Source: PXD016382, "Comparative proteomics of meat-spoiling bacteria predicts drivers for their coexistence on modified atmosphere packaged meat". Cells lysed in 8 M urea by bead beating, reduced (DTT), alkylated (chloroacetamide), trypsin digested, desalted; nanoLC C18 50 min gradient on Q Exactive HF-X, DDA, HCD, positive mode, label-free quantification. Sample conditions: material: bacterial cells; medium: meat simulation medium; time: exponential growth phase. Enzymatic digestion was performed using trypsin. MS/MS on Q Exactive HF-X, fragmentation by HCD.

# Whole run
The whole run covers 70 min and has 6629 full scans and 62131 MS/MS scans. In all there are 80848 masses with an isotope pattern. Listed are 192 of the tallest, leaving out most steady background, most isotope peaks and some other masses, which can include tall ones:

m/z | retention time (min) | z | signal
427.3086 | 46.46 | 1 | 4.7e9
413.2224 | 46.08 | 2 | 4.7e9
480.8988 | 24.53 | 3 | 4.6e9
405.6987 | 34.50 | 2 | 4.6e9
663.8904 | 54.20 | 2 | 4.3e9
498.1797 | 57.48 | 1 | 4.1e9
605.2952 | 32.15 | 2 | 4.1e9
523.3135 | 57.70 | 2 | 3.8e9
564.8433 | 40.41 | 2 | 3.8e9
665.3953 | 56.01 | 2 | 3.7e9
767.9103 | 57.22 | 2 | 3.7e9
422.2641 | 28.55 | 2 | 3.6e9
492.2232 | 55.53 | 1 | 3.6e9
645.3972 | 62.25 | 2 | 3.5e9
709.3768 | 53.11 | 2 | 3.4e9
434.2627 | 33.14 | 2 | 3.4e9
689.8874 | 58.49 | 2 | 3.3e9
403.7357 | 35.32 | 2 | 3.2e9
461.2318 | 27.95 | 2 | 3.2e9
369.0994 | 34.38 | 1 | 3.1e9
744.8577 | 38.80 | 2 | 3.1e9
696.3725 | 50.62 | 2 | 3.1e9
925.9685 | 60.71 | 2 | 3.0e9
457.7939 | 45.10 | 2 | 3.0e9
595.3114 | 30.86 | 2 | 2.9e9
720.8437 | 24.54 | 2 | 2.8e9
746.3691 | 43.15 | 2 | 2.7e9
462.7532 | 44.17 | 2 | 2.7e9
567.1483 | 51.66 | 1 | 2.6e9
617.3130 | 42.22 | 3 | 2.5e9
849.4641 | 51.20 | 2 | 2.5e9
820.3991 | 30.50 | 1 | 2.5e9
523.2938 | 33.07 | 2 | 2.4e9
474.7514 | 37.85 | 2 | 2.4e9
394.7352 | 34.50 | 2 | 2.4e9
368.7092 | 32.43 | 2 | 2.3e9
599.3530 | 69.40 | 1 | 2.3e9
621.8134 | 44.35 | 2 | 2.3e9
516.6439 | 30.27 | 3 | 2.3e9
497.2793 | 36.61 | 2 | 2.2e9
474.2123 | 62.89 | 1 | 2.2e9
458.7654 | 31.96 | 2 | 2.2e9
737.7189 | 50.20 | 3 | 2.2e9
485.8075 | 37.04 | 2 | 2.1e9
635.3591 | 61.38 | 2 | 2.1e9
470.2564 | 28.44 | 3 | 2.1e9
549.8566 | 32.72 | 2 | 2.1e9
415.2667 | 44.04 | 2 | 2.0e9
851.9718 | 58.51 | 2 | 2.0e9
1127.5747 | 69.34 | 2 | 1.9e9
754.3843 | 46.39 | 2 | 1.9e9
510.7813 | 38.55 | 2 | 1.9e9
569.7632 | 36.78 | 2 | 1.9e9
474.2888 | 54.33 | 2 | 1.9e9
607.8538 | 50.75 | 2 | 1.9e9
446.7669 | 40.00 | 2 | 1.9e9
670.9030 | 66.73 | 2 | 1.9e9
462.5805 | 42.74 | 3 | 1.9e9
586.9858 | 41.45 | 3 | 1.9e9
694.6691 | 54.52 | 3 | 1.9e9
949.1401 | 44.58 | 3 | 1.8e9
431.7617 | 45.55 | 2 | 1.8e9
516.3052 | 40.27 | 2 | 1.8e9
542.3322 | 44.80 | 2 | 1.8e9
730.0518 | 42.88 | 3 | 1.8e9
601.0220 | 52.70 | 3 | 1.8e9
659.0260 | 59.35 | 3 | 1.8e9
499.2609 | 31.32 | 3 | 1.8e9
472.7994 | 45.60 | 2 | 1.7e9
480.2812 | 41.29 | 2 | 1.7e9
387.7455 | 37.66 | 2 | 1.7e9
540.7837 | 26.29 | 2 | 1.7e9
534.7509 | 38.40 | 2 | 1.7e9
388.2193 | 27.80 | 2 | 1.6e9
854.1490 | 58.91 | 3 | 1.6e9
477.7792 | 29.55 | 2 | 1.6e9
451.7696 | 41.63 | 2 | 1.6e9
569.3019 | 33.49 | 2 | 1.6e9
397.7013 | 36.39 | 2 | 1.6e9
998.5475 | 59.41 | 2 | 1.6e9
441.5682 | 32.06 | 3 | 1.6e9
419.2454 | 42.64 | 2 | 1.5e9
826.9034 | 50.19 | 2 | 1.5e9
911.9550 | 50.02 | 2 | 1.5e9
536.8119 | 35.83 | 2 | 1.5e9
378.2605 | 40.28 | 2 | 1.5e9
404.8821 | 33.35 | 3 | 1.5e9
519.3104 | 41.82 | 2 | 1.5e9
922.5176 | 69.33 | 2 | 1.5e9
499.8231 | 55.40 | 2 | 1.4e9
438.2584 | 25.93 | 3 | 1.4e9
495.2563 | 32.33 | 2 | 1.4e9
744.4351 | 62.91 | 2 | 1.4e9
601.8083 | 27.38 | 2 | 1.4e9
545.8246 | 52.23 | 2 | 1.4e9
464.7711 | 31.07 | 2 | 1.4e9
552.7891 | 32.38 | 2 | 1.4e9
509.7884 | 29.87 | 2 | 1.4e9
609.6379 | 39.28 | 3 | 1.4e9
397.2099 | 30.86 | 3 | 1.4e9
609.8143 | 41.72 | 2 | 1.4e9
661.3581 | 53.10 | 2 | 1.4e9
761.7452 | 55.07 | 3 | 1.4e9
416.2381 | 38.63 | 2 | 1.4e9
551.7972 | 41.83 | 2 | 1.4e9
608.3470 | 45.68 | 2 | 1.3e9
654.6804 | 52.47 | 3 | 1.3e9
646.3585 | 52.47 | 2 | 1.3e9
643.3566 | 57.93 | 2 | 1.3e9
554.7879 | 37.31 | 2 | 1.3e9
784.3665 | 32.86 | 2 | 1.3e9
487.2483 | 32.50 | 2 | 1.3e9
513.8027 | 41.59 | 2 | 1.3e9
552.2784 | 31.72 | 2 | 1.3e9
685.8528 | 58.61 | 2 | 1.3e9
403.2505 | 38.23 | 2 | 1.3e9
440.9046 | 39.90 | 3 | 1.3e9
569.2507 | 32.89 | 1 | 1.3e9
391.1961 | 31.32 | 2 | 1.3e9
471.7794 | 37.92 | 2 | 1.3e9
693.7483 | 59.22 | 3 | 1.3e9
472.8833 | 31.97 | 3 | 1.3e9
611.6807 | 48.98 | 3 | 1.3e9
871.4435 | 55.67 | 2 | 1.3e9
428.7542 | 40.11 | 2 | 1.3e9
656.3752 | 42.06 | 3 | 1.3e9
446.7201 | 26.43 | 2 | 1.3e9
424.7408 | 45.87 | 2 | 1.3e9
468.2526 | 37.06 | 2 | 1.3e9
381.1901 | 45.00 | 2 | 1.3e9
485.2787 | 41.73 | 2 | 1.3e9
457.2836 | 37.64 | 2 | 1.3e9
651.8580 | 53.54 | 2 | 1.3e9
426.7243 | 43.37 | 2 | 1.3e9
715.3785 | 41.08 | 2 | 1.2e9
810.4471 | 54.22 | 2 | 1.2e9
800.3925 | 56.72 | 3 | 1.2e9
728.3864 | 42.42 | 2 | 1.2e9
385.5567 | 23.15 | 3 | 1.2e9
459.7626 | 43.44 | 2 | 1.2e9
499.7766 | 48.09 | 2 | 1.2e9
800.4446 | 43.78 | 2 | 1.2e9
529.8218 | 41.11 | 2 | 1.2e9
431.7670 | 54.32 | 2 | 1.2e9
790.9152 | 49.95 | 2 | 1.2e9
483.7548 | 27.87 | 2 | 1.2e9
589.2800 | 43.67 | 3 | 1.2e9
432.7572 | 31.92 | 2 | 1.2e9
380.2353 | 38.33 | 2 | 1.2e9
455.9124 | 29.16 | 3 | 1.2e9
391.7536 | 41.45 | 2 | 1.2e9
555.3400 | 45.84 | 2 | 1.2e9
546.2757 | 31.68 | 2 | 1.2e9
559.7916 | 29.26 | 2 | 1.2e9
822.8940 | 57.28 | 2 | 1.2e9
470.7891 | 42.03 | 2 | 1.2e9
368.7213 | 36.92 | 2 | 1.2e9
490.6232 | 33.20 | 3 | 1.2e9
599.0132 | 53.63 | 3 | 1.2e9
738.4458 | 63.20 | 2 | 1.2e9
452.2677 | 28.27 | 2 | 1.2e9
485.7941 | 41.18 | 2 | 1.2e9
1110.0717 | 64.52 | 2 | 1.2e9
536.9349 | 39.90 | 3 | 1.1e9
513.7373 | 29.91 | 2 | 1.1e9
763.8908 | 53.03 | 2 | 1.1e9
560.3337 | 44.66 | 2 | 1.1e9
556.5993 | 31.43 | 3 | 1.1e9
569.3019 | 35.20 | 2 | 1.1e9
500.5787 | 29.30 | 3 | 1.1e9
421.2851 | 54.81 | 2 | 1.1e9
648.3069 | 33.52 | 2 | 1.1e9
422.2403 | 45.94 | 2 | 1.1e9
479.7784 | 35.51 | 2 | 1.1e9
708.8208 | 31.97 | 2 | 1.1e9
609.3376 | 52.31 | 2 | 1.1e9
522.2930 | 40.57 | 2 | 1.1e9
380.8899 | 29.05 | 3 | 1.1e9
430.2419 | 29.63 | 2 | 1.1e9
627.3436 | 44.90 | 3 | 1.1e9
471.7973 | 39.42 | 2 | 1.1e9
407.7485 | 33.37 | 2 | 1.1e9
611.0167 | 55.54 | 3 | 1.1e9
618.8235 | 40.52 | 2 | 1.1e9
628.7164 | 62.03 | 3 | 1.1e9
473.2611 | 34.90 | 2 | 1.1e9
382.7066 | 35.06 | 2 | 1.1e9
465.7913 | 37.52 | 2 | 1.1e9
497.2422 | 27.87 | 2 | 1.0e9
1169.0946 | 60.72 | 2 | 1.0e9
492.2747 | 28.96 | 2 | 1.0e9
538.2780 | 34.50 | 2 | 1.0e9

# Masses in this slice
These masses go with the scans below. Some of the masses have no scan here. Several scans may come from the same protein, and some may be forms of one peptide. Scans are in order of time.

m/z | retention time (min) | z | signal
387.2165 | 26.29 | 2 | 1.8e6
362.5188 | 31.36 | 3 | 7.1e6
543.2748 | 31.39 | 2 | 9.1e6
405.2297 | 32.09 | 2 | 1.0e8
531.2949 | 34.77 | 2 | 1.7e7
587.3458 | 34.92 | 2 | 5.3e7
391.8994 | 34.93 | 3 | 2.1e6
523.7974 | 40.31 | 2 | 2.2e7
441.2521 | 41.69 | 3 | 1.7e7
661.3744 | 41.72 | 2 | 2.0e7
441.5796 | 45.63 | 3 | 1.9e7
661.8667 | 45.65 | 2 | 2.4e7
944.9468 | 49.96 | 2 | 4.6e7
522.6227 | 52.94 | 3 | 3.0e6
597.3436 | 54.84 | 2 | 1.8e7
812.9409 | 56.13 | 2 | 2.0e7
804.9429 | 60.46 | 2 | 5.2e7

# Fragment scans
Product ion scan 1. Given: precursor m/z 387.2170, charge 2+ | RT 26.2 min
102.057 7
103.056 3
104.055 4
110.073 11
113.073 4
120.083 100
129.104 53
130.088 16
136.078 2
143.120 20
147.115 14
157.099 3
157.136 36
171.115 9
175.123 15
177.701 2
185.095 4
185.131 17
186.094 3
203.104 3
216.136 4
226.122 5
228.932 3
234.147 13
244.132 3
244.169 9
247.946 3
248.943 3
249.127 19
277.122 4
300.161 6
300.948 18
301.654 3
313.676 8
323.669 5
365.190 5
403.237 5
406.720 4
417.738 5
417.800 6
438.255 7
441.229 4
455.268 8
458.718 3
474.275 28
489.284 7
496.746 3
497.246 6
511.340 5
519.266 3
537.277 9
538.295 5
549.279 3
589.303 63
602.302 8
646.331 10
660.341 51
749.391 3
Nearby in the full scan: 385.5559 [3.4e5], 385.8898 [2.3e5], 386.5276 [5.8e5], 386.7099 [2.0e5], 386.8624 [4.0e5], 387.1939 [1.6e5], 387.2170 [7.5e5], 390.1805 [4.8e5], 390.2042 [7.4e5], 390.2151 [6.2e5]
Matches: {"IADAVER": 0.55, "something unlisted": 0.45}
Peak annotations: 102.057 Imm-E | 157.136 a2 | 175.123 y1 | 185.131 b2 | 300.161 b3 | 403.237 y3 | 474.275 y4 | 589.303 y5 | 660.341 y6

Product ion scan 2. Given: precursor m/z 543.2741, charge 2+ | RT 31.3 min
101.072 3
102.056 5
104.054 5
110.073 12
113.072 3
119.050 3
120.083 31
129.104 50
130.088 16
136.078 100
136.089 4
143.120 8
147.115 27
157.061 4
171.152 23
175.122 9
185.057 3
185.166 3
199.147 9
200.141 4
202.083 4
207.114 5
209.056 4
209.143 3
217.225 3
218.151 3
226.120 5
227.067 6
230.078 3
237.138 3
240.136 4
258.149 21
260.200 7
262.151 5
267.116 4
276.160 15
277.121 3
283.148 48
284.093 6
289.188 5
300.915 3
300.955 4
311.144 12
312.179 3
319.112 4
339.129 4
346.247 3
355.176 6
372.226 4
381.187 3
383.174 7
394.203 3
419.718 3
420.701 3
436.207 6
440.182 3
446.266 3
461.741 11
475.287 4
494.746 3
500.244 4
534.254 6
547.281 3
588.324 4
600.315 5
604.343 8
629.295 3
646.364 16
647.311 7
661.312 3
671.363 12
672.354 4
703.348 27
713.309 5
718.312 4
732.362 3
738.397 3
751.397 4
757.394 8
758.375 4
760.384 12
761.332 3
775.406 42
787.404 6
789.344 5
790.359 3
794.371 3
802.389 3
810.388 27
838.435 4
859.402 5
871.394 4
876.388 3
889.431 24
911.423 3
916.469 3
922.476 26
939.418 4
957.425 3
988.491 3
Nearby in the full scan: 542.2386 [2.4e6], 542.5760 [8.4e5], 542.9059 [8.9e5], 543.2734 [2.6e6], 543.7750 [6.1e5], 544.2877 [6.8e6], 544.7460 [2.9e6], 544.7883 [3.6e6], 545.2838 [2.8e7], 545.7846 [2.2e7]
Matches: {"YFEVRDEK": 0.99}
Peak annotations: 102.056 Imm-E | 120.083 Imm-F | 129.104 y1-H2O | 130.088 y1-NH3 | 136.078 Imm-Y | 147.115 y1 | 258.149 y2-H2O | 276.160 y2 | 277.121 internal FE | 283.148 a2 | 311.144 b2 | 440.182 b3 | 461.741 y7^2 | 646.364 y5 | 757.394 y6-H2O | 758.375 y6-NH3 | 775.406 y6 | 810.388 b6 | 922.476 y7

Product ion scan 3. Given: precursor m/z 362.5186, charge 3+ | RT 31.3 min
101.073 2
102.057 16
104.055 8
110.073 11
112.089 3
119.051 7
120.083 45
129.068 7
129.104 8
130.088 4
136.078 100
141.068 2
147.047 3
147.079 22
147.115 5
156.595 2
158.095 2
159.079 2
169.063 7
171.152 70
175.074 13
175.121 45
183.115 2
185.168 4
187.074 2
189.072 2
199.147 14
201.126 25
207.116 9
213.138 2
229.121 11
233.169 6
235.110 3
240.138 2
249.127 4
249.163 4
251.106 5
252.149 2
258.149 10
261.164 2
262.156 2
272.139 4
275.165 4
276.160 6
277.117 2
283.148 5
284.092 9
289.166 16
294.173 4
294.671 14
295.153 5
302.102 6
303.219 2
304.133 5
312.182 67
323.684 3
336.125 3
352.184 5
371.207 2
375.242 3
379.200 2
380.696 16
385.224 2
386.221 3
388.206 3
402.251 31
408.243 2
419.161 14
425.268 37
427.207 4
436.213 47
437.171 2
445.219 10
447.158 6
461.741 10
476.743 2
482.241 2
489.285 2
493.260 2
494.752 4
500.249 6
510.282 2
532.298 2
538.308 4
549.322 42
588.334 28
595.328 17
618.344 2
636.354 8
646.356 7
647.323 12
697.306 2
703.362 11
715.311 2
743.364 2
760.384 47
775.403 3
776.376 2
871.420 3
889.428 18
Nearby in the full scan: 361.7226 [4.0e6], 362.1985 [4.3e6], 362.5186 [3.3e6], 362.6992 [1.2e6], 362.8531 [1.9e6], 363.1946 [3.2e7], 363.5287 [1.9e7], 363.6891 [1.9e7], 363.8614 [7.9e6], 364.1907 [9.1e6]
Same neutral mass as scan 2, at another charge and at about the same time. Recurring here: that scan's y1, y2, y5, y6 and y7^2.
Matches: {"YFEVRDEK": 0.98}
Peak annotations: 102.057 Imm-E | 112.089 Imm-R-NH3 | 120.083 Imm-F | 129.104 y1-H2O | 130.088 y1-NH3 | 136.078 Imm-Y | 147.115 y1 | 258.149 y2-H2O | 276.160 y2 | 283.148 a2 | 323.684 y5^2 | 379.200 y6-H2O^2 | 388.206 y6^2 | 461.741 y7^2 | 646.356 y5 | 775.403 y6
Further peaks fit a co-eluting peptide: VVEGDYIHR/3 at m/z 363.19, with 175.121 y1 | 199.147 b2 | 312.182 y2 | 425.268 y3 | 588.334 y4 | 703.362 y5 | 760.384 y6 | 889.428 y7

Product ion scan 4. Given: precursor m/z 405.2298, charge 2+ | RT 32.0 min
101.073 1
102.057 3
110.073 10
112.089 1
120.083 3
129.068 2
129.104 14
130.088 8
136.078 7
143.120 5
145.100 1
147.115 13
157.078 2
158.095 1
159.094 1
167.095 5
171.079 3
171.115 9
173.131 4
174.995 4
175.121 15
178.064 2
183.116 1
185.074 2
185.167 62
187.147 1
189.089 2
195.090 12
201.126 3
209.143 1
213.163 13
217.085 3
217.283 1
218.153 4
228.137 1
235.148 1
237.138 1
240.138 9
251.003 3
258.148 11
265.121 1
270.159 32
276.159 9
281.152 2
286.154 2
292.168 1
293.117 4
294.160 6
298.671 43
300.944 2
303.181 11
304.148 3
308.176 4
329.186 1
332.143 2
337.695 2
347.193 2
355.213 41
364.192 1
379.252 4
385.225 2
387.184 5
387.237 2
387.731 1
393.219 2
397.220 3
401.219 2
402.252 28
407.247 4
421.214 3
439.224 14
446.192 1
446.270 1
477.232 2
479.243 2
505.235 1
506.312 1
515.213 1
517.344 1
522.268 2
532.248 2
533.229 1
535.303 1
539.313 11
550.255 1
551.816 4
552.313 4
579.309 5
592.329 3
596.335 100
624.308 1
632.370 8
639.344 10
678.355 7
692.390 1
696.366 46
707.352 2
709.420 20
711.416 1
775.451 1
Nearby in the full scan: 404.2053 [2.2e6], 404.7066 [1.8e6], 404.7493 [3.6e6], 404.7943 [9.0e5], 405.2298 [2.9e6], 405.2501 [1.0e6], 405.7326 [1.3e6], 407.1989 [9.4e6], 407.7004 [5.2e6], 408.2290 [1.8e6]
Matches: {"IGSIYEK": 0.99}
Peak annotations: 102.057 Imm-E | 129.104 y1-H2O | 130.088 y1-NH3 | 136.078 Imm-Y | 143.120 a2 | 147.115 y1 | 171.115 b2 | 240.138 b3-H2O | 258.148 b3 | 276.159 y2 | 364.192 internal SIY | 421.214 y3-H2O | 439.224 y3 | 552.313 y4 | 639.344 y5 | 678.355 y6-H2O | 696.366 y6

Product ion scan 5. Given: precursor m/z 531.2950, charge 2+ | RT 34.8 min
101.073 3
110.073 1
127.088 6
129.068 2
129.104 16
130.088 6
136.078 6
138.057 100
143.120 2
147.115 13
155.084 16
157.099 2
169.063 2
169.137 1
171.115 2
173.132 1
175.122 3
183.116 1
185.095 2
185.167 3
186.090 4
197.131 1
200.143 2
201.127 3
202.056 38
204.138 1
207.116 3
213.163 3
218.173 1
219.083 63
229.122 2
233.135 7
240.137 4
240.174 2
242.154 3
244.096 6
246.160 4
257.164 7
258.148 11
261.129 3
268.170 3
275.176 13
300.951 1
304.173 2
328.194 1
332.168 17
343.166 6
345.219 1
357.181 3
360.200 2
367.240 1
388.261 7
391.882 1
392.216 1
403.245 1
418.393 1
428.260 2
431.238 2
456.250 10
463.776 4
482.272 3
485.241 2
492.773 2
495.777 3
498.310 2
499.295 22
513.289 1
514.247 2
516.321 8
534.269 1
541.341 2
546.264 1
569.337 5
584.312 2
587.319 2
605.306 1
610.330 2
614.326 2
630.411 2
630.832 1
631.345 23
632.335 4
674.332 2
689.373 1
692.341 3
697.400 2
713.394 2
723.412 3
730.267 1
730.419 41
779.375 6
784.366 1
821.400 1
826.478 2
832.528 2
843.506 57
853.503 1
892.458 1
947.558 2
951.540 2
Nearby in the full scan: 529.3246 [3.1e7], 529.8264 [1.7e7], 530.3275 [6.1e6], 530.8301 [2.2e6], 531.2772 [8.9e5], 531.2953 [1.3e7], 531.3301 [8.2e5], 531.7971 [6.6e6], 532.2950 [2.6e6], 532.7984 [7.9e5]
Matches: {"AM[Oxidation]IVDQIQK": 0.99}
Peak annotations: 101.073 Imm-Q | 129.104 y1-H2O | 130.088 y1-NH3 | 147.115 y1 | 155.084 b2-CH4SO | 185.167 internal IV-CO | 213.163 internal IV | 219.083 b2 | 233.135 internal M[Oxidation]I-CO | 242.154 internal QI | 244.096 internal DQ | 257.164 y2-H2O | 258.148 y2-NH3 | 261.129 internal M[Oxidation]I | 268.170 b3-CH4SO | 275.176 y2 | 304.173 a3 | 332.168 b3 | 343.166 internal VDQ | 357.181 internal DQI | 360.200 internal M[Oxidation]IV | 367.240 b4-CH4SO | 388.261 y3 | 403.245 a4 | 431.238 b4 | 456.250 internal IVDQ | 463.776 y8-CH4SO^2 | 485.241 internal DQIQ | 495.777 y8^2 | 498.310 y4-H2O | 499.295 y4-NH3 | 516.321 y4 | 546.264 b5 | 610.330 b6-CH4SO | 614.326 y5-NH3 | 631.345 y5 | 674.332 b6 | 713.394 y6-NH3 | 723.412 b7-CH4SO | 730.419 y6 | 826.478 y7-NH3 | 843.506 y7
Further peaks fit a co-eluting peptide: GLLSSAGNTSR/2 at m/z 531.79, with 171.115 b2 | 175.122 y1 | 534.269 y5 | 605.306 y6 | 692.341 y7 | 779.375 y8 | 892.458 y9

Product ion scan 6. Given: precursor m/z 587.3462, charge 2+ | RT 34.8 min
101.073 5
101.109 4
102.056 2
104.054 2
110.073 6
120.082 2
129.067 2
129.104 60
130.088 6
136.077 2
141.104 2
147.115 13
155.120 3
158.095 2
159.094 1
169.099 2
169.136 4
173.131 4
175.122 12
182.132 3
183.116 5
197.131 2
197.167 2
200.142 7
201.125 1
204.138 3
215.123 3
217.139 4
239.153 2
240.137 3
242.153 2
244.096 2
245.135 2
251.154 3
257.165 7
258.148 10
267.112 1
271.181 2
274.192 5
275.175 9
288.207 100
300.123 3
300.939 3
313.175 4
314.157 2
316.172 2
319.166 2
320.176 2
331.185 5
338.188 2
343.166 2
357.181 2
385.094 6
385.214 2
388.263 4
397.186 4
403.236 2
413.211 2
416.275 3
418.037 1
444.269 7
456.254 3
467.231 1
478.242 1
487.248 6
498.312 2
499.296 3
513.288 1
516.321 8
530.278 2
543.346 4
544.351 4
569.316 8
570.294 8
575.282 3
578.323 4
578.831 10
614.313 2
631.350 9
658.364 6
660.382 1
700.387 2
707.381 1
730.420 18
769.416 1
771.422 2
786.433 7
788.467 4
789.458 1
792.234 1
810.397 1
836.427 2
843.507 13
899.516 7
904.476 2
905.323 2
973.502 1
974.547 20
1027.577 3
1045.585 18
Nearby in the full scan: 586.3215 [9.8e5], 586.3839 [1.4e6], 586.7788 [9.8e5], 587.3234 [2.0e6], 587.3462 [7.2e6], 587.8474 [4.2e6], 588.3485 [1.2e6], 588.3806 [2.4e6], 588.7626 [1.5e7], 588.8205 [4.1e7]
Against scan 5, the neutral mass is about 112.10 Da heavier. Shared peaks include that scan's y1, y2, y3, y4, y5, y6 and y7. Shifted by that mass: scan 5's b2 to 331.185 (b3 here), b3 to 444.269 (b4 here), b4 to 543.346 (b5 here), b5 to 658.364 (b6 here), b6 to 786.433 (b7 here).
Matches: {"KAMIVDQIQK": 0.99}
Peak annotations: 101.073 Imm-Q | 101.109 a1 | 104.054 Imm-M | 129.104 y1-H2O | 130.088 y1-NH3 | 147.115 y1 | 182.132 b2-H2O | 183.116 b2-NH3 | 200.142 b2 | 257.165 y2-H2O | 258.148 y2-NH3 | 275.175 y2 | 313.175 b3-H2O | 314.157 b3-NH3 | 316.172 internal AMI | 331.185 b3 | 343.166 internal VDQ | 357.181 internal DQI | 388.263 y3 | 416.275 a4 | 444.269 b4 | 456.254 internal IVDQ | 498.312 y4-H2O | 499.296 y4-NH3 | 516.321 y4 | 543.346 b5 | 578.831 precursor-NH3^2 | 631.350 y5 | 658.364 b6 | 730.420 y6 | 786.433 b7 | 843.507 y7 | 899.516 b8 | 974.547 y8 | 1027.577 b9 | 1045.585 y9

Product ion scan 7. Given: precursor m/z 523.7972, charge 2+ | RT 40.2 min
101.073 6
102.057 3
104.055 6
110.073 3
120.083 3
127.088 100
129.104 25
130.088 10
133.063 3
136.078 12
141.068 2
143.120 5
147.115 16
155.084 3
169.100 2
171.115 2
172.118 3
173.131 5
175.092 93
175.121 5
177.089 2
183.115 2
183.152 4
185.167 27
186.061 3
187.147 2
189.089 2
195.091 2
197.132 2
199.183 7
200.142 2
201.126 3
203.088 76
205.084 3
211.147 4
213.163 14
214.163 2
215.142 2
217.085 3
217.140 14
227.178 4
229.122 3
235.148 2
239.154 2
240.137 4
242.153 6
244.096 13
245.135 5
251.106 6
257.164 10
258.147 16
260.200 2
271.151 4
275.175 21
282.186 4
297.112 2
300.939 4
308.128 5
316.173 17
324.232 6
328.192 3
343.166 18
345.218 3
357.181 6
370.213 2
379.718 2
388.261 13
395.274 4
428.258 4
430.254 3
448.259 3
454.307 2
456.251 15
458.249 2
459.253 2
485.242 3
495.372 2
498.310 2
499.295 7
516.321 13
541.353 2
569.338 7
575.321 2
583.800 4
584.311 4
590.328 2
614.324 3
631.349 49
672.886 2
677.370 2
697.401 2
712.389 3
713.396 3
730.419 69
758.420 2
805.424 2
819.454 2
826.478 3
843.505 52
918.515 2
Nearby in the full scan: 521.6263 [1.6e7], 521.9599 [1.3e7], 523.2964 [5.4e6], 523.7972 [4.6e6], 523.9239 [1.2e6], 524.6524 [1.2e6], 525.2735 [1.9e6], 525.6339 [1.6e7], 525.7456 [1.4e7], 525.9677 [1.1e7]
Matches: {"AMIVDQIQK via the M+1 peak": 0.99}
Peak annotations: 101.073 Imm-Q | 104.055 Imm-M | 129.104 y1-H2O | 130.088 y1-NH3 | 147.115 y1 | 175.092 a2 | 185.167 internal IV-CO | 203.088 b2 | 213.163 internal IV | 217.140 internal MI-CO | 242.153 internal QI | 244.096 internal DQ | 245.135 internal MI | 257.164 y2-H2O | 258.147 y2-NH3 | 275.175 y2 | 316.173 b3 | 328.192 internal IVD | 343.166 internal VDQ | 357.181 internal DQI | 370.213 internal QIQ | 388.261 y3 | 456.251 internal IVDQ | 485.242 internal DQIQ | 498.310 y4-H2O | 499.295 y4-NH3 | 516.321 y4 | 614.324 y5-NH3 | 631.349 y5 | 713.396 y6-NH3 | 730.419 y6 | 826.478 y7-NH3 | 843.505 y7

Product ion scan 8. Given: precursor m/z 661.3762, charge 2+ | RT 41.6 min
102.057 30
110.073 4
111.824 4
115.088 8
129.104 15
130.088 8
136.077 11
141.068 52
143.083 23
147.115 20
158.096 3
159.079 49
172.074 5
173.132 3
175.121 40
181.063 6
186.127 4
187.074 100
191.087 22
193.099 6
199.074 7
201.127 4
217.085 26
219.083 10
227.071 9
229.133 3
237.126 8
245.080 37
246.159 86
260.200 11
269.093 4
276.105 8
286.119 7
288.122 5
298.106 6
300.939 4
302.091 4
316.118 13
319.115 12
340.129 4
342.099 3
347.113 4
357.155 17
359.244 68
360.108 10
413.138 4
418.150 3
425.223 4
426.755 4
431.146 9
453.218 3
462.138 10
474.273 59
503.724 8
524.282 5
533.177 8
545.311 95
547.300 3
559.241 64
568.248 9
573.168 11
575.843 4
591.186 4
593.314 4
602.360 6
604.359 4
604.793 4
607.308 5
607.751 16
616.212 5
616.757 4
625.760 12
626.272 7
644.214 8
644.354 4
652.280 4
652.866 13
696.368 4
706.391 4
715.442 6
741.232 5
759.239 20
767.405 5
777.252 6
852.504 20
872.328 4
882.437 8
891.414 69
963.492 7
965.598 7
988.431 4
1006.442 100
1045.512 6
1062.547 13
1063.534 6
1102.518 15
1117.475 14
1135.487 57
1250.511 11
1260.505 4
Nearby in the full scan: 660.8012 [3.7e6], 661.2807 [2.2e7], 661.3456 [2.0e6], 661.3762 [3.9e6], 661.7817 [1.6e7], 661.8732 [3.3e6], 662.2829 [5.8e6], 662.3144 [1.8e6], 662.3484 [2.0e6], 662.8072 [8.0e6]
Matches: {"NGNAIHIENVIK": 0.90}
Peak annotations: 102.057 Imm-E | 110.073 Imm-H | 129.104 y1-H2O | 130.088 y1-NH3 | 147.115 y1 | 172.074 b2 | 260.200 y2 | 269.093 b3-NH3 | 286.119 b3 | 340.129 b4-NH3 | 357.155 b4 | 425.223 b8^2 | 426.755 y7^2 | 453.218 b5-NH3 | 575.843 y10^2 | 602.360 y5 | 607.308 b6 | 652.866 precursor-NH3^2 | 715.442 y6 | 852.504 y7 | 965.598 y8 | 1045.512 b10-NH3 | 1062.547 b10
Further peaks fit a co-eluting peptide: SMGYDATATFEK/2 at m/z 660.81, with 219.083 b2 | 276.105 b3 | 524.282 y4 | 696.368 y6 | 767.405 y7 | 882.437 y8 | 1102.518 y10

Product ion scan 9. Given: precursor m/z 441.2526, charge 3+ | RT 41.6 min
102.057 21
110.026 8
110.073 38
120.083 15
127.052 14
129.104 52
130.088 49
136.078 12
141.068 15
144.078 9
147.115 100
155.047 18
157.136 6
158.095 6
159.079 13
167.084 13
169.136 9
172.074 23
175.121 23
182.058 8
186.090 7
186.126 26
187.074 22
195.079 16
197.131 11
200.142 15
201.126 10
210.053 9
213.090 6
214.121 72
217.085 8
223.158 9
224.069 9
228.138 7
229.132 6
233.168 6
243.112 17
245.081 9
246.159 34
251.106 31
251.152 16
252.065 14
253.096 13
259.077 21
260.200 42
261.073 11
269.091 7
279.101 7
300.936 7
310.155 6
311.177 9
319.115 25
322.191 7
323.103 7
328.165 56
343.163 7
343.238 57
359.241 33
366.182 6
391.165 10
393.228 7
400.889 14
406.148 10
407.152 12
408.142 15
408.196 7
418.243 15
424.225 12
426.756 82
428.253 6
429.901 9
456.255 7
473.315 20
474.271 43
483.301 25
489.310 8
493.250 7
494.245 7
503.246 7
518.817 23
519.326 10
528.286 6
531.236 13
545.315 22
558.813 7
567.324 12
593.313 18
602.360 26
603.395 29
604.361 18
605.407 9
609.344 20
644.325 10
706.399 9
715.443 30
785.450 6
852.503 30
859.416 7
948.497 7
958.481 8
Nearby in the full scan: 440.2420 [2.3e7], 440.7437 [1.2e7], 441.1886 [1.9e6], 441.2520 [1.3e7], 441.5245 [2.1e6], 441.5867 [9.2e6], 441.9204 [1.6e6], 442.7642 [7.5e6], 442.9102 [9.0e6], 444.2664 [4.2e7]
The same neutral mass as scan 8, in a different charge state and at about the same time. Shared peaks include that scan's b2, y1, y2, y5, y6, y7 and y7^2.
Matches: {"NGNAIHIENVIK": 0.99}
Peak annotations: 102.057 Imm-E | 110.073 Imm-H | 129.104 y1-H2O | 130.088 y1-NH3 | 144.078 a2 | 147.115 y1 | 155.047 b2-NH3 | 172.074 b2 | 243.112 internal GNA | 260.200 y2 | 269.091 b3-NH3 | 322.191 internal AIH | 343.163 internal ENV | 418.243 y7-NH3^2 | 426.756 y7^2 | 473.315 y4 | 483.301 y8^2 | 494.245 internal HIEN | 518.817 y9^2 | 567.324 y10-NH3^2 | 602.360 y5 | 715.443 y6 | 852.503 y7

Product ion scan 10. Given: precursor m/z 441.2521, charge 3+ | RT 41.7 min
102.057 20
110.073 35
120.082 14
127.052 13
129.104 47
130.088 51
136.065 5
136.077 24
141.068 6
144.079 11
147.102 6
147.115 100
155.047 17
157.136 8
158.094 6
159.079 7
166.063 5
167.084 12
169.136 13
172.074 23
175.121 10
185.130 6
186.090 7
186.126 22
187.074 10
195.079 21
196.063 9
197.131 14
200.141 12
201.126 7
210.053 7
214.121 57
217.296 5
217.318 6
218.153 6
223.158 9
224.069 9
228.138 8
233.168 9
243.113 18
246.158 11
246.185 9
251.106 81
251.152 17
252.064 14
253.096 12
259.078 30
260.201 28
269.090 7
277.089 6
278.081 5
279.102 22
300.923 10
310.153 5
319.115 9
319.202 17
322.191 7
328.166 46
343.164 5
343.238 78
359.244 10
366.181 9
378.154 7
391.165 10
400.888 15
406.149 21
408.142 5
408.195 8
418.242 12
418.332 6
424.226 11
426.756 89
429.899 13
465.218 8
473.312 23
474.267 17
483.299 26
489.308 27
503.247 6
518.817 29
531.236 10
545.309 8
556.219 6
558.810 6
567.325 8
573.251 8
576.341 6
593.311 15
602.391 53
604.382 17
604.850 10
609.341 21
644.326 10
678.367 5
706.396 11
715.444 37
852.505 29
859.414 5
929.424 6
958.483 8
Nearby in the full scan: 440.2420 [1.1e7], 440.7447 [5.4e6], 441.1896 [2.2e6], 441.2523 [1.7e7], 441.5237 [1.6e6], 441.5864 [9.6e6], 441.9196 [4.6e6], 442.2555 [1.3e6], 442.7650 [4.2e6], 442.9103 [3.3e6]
Same precursor as scan 9 and at about the same time. The peaks in common include scan 9's y1, y2, y4, y6, y7, y7^2, y8^2 and y9^2.
Matches: {"NGNAIHIENVIK": 0.99}
Peak annotations: 102.057 Imm-E | 110.073 Imm-H | 129.104 y1-H2O | 130.088 y1-NH3 | 144.079 a2 | 147.115 y1 | 155.047 b2-NH3 | 172.074 b2 | 243.113 internal GNA | 260.201 y2 | 269.090 b3-NH3 | 322.191 internal AIH | 343.164 internal ENV | 418.242 y7-NH3^2 | 426.756 y7^2 | 473.312 y4 | 483.299 y8^2 | 518.817 y9^2 | 567.325 y10-NH3^2 | 715.444 y6 | 852.505 y7

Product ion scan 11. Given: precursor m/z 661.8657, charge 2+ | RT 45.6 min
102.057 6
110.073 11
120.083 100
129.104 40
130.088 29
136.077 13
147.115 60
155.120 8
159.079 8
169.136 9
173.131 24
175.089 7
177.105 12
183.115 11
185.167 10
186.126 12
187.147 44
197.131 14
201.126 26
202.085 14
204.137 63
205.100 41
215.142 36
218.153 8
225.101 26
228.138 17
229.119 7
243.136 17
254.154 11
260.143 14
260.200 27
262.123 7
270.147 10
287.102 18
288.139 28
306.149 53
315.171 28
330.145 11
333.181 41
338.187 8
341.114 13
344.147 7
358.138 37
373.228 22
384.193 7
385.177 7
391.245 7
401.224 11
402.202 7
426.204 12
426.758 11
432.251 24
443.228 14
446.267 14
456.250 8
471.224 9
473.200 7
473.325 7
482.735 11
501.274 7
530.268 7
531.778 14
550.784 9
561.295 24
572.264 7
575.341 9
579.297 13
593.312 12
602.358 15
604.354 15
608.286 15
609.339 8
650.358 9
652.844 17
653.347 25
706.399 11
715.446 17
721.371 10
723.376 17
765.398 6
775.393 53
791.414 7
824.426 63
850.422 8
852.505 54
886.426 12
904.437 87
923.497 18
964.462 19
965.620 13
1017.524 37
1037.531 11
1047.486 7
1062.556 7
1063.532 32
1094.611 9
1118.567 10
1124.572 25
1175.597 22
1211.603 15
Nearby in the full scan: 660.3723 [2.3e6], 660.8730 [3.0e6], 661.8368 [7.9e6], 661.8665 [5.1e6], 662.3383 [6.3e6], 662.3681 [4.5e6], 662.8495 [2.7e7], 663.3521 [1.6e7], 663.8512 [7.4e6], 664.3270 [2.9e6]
Against scan 8, the neutral mass is about 0.98 Da heavier. Recurring here: scan 8's y1, y2, y5, y6, y7 and y7^2. Shifted by that mass: scan 8's b3 to 287.102, b4 to 358.138, b6 to 608.286, b10 to 1063.532.
Matches: {"N[Deamidated]GNAIHIENVIK": 0.99}
Peak annotations: 102.057 Imm-E | 110.073 Imm-H | 129.104 y1-H2O | 130.088 y1-NH3 | 147.115 y1 | 260.200 y2 | 287.102 b3 | 330.145 a4 | 341.114 b4-NH3 | 358.138 b4 | 426.758 y7^2 | 443.228 a5 | 456.250 internal IENV | 471.224 b5 | 482.735 b9^2 | 602.358 y5 | 604.354 y11^2 | 608.286 b6 | 653.347 precursor-NH3^2 | 715.446 y6 | 721.371 b7 | 850.422 b8 | 852.505 y7 | 964.462 b9 | 1063.532 b10

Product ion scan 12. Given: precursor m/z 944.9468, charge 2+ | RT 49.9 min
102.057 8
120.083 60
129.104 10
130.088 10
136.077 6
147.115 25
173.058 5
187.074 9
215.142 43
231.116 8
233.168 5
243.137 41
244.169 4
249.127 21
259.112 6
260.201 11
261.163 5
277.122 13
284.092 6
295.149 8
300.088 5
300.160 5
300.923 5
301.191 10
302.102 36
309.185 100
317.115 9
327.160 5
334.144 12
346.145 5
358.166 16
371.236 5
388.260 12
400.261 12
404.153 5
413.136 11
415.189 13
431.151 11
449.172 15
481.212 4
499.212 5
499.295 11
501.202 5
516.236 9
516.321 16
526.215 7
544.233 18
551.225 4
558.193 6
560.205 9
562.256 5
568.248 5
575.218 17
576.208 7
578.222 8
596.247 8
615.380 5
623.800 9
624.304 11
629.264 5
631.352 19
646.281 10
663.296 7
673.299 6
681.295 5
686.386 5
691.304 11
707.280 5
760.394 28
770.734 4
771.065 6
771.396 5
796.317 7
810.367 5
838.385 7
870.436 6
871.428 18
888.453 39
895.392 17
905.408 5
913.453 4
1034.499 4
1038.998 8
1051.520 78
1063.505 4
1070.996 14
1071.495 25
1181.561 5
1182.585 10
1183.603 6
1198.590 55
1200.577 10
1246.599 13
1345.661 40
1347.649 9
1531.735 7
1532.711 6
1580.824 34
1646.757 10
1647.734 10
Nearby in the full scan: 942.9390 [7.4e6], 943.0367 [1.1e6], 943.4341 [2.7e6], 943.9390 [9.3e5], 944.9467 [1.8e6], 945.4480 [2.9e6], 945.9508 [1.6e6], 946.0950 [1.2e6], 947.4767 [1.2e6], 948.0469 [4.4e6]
Matches: {"LEDGEFFYQEDQQIK": 0.99}
Peak annotations: 102.057 Imm-E | 120.083 Imm-F | 129.104 y1-H2O | 130.088 y1-NH3 | 136.077 Imm-Y | 147.115 y1 | 173.058 internal DG | 187.074 internal GE | 215.142 a2 | 243.137 b2 | 249.127 internal EF-CO | 259.112 internal EF-H2O | 260.201 y2 | 277.122 internal EF | 284.092 internal EDG-H2O | 295.149 internal FF | 302.102 internal EDG | 334.144 internal GEF | 358.166 b3 | 371.236 y3-NH3 | 388.260 y3 | 415.189 b4 | 449.172 internal DGEF | 481.212 internal GEFF | 499.295 y4-NH3 | 501.202 internal QEDQ | 516.236 a5 | 516.321 y4 | 544.233 b5 | 568.248 internal FYQE | 631.352 y5 | 673.299 b6-H2O | 691.304 b6 | 760.394 y6 | 870.436 y7-H2O | 871.428 y7-NH3 | 888.453 y7 | 1034.499 y8-NH3 | 1051.520 y8 | 1181.561 y9-NH3 | 1198.590 y9 | 1345.661 y10 | 1531.735 y12 | 1646.757 y13

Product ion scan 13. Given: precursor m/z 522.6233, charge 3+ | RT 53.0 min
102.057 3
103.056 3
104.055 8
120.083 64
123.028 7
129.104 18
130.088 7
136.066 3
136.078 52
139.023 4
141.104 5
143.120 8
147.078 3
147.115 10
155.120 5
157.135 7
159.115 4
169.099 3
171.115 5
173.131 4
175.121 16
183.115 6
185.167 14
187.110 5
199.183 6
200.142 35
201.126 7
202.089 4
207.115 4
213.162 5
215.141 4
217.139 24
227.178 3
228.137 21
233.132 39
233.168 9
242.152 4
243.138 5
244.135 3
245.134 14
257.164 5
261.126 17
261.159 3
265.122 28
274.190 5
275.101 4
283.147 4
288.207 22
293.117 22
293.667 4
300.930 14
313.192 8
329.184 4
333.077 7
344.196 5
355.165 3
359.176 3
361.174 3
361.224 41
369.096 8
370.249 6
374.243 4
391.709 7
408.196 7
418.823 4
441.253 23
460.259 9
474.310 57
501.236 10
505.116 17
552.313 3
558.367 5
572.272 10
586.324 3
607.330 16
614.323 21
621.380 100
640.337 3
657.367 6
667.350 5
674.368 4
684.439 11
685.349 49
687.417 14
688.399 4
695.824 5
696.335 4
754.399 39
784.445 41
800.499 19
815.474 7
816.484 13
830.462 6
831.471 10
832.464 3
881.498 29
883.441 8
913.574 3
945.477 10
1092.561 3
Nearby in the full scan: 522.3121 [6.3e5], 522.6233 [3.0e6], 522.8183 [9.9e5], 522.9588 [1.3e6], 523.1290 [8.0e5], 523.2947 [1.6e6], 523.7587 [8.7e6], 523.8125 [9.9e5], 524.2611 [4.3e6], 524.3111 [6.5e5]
Matches: {"DEKGALAPYFISVR": 0.99}
Peak annotations: 102.057 Imm-E | 120.083 Imm-F | 136.078 Imm-Y | 141.104 internal AP-CO | 159.115 internal SV-CO | 169.099 internal AP | 173.131 internal IS-CO | 175.121 y1 | 183.115 internal IS-H2O | 187.110 internal SV | 201.126 internal IS | 233.132 internal PY-CO | 242.152 internal GAL | 257.164 y2-NH3 | 261.126 internal PY | 274.190 y2 | 313.192 internal GALA | 344.196 y3-NH3 | 355.165 b3-H2O | 361.224 y3 | 370.249 internal KGAL | 391.709 b8^2 | 408.196 internal PYF | 441.253 y7^2 | 474.310 y4 | 501.236 b5 | 586.324 a6 | 614.323 b6 | 621.380 y5 | 667.350 b7-H2O | 784.445 y6 | 881.498 y7 | 945.477 b9

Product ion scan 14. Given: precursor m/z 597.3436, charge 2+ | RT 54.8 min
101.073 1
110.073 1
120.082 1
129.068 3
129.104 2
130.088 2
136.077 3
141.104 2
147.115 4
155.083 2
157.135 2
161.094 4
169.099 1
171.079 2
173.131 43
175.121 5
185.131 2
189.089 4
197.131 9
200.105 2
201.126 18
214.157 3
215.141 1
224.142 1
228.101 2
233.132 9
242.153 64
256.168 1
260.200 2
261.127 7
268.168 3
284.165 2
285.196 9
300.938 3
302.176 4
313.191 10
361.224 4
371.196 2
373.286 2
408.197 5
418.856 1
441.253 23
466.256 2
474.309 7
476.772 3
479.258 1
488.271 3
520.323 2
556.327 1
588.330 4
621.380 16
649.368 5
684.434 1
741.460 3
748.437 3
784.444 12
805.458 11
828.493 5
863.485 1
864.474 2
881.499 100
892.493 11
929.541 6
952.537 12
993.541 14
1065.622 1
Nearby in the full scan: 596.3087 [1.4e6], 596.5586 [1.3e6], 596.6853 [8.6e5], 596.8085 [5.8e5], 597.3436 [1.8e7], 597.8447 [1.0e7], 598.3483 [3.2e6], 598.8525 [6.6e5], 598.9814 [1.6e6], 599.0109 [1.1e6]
Against scan 13, this peptide measures about 372.18 Da lighter. Shared peaks include that scan's y1, y3, y4, y5, y6, y7 and y7^2. Shifted by that mass: that scan's b6 to 242.153 (b3 here).
Matches: {"GALAPYFISVR": 0.99}
Peak annotations: 101.073 a2 | 120.082 Imm-F | 129.068 b2 | 136.077 Imm-Y | 141.104 internal AP-CO | 157.135 internal AL-CO | 169.099 internal AP | 175.121 y1 | 185.131 internal AL | 214.157 a3 | 224.142 b3-H2O | 233.132 internal PY-CO | 242.153 b3 | 256.168 internal ALA | 261.127 internal PY | 285.196 a4 | 313.191 b4 | 361.224 y3 | 408.197 internal PYF | 441.253 y7^2 | 474.309 y4 | 476.772 y8^2 | 621.380 y5 | 784.444 y6 | 863.485 y7-H2O | 864.474 y7-NH3 | 881.499 y7 | 952.537 y8 | 1065.622 y9
Further peaks fit a co-eluting peptide: SLTSGVEM[Oxidation]LLK/2 at m/z 597.33, with 147.115 y1 | 201.126 b2 | 260.200 y2 | 302.176 b3 | 373.286 y3 | 520.323 y4 | 649.368 y5 | 748.437 y6 | 805.458 y7 | 892.493 y8 | 993.541 y9

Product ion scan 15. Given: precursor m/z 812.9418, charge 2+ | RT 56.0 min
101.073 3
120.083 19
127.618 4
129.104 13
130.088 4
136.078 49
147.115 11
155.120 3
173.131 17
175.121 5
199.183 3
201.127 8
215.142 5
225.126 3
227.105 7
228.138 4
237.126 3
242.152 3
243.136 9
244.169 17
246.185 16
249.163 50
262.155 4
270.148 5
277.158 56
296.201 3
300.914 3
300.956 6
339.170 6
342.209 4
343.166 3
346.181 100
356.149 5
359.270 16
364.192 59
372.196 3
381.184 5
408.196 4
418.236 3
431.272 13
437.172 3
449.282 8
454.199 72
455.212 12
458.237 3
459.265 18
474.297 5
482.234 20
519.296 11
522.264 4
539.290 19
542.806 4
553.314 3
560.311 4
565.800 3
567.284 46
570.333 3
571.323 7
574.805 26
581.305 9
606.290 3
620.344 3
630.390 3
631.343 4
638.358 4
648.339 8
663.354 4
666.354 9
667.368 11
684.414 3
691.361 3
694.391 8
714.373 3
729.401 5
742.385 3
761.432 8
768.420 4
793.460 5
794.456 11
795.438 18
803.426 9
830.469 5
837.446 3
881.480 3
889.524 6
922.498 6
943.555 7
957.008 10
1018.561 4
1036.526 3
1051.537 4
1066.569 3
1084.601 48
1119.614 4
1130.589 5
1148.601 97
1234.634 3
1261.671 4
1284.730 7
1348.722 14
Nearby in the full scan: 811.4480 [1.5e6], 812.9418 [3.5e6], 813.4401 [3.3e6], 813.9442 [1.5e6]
Matches: {"YLSIPEEVLVTSM[Oxidation]K": 0.99}
Peak annotations: 129.104 y1-H2O | 130.088 y1-NH3 | 136.078 Imm-Y | 147.115 y1 | 173.131 internal LS-CO | 201.127 internal LS | 227.105 internal PE | 249.163 a2 | 277.158 b2 | 342.209 internal EVL | 346.181 b3-H2O | 356.149 internal PEE | 364.192 b3 | 381.184 y3 | 418.236 y4-CH4SO | 459.265 b4-H2O | 482.234 y4 | 542.806 y10-CH4SO^2 | 565.800 y10-H2O^2 | 574.805 y10^2 | 581.305 y5 | 630.390 y6-CH4SO | 631.343 y11^2 | 666.354 y12-NH3^2 | 694.391 y6 | 793.460 y7 | 922.498 y8 | 1084.601 y10-CH4SO | 1130.589 y10-H2O | 1148.601 y10 | 1284.730 y12-CH4SO | 1348.722 y12

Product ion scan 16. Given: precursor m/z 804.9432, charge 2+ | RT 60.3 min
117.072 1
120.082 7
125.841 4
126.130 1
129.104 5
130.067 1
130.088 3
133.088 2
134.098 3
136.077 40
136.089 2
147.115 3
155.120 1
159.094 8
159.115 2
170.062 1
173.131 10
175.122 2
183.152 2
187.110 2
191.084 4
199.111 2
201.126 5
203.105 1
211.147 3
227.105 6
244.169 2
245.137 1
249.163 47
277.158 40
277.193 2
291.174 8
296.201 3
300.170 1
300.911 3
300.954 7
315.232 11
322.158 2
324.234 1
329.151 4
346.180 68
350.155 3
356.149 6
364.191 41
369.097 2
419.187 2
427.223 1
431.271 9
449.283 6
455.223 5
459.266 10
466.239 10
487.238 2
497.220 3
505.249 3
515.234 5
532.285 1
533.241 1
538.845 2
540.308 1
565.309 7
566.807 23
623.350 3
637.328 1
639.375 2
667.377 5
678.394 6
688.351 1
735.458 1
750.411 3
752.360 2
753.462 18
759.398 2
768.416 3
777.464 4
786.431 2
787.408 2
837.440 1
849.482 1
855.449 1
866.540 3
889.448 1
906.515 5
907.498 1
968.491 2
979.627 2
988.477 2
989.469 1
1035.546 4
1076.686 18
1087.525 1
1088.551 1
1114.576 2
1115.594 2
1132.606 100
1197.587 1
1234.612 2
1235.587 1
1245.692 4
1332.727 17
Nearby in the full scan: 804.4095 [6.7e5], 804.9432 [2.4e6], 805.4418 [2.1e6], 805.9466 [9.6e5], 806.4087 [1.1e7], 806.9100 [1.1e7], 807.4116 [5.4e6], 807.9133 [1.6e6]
Compared with scan 15, the neutral mass is about 16.00 Da lighter. Recurring here: scan 15's b2, b3 and y1. Moved by the same mass: scan 15's y4 to 466.239, y5 to 565.309, y6 to 678.394, y7 to 777.464, y8 to 906.515.
Matches: {"YLSIPEEVLVTSMK": 0.99}
Peak annotations: 129.104 y1-H2O | 130.088 y1-NH3 | 136.077 Imm-Y | 147.115 y1 | 173.131 internal LS-CO | 183.152 internal IP-CO | 199.111 internal PE-CO | 201.126 internal LS | 211.147 internal IP | 227.105 internal PE | 249.163 a2 | 277.158 b2 | 346.180 b3-H2O | 356.149 internal PEE | 364.191 b3 | 427.223 internal SIPE | 455.223 internal PEEV | 459.266 b4-H2O | 466.239 y4 | 565.309 y5 | 566.807 y10^2 | 623.350 y11^2 | 667.377 internal PEEVLV | 678.394 y6 | 777.464 y7 | 906.515 y8 | 1035.546 y9 | 1132.606 y10 | 1245.692 y11 | 1332.727 y12

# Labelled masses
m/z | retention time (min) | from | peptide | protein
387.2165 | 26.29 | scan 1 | IADAVER (uncertain) | glyS, if the peptide is right
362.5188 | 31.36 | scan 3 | YFEVRDEK | glyS
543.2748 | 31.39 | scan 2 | YFEVRDEK | glyS
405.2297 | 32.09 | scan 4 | IGSIYEK | glyS
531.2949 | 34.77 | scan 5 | AM[Oxidation]IVDQIQK | glyS
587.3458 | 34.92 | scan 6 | KAMIVDQIQK | glyS
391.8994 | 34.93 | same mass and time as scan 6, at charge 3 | KAMIVDQIQK | glyS
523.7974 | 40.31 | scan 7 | AMIVDQIQK via the M+1 peak | glyS
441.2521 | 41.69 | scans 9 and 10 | NGNAIHIENVIK | glyS
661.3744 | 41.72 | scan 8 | NGNAIHIENVIK | glyS
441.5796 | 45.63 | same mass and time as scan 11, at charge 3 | N[Deamidated]GNAIHIENVIK | glyS
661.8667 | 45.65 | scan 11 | N[Deamidated]GNAIHIENVIK | glyS
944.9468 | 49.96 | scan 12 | LEDGEFFYQEDQQIK | glyS
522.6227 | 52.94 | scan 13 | DEKGALAPYFISVR | glyS
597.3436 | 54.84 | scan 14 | GALAPYFISVR | glyS
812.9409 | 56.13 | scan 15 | YLSIPEEVLVTSM[Oxidation]K | glyS
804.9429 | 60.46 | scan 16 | YLSIPEEVLVTSMK | glyS

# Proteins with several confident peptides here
- Scans 2, 3, 4, 5, 6, 7, 8, 9, 10, 11, 12, 13, 14, 15 and 16: 9 peptides of Glycine--tRNA ligase beta subunit (glyS, A0AAW9K0B3). These scans cover residues 219-228, 265-278, 283-313, 323-337 and 354-360 of its 694 residues. Scan 1 may belong here too.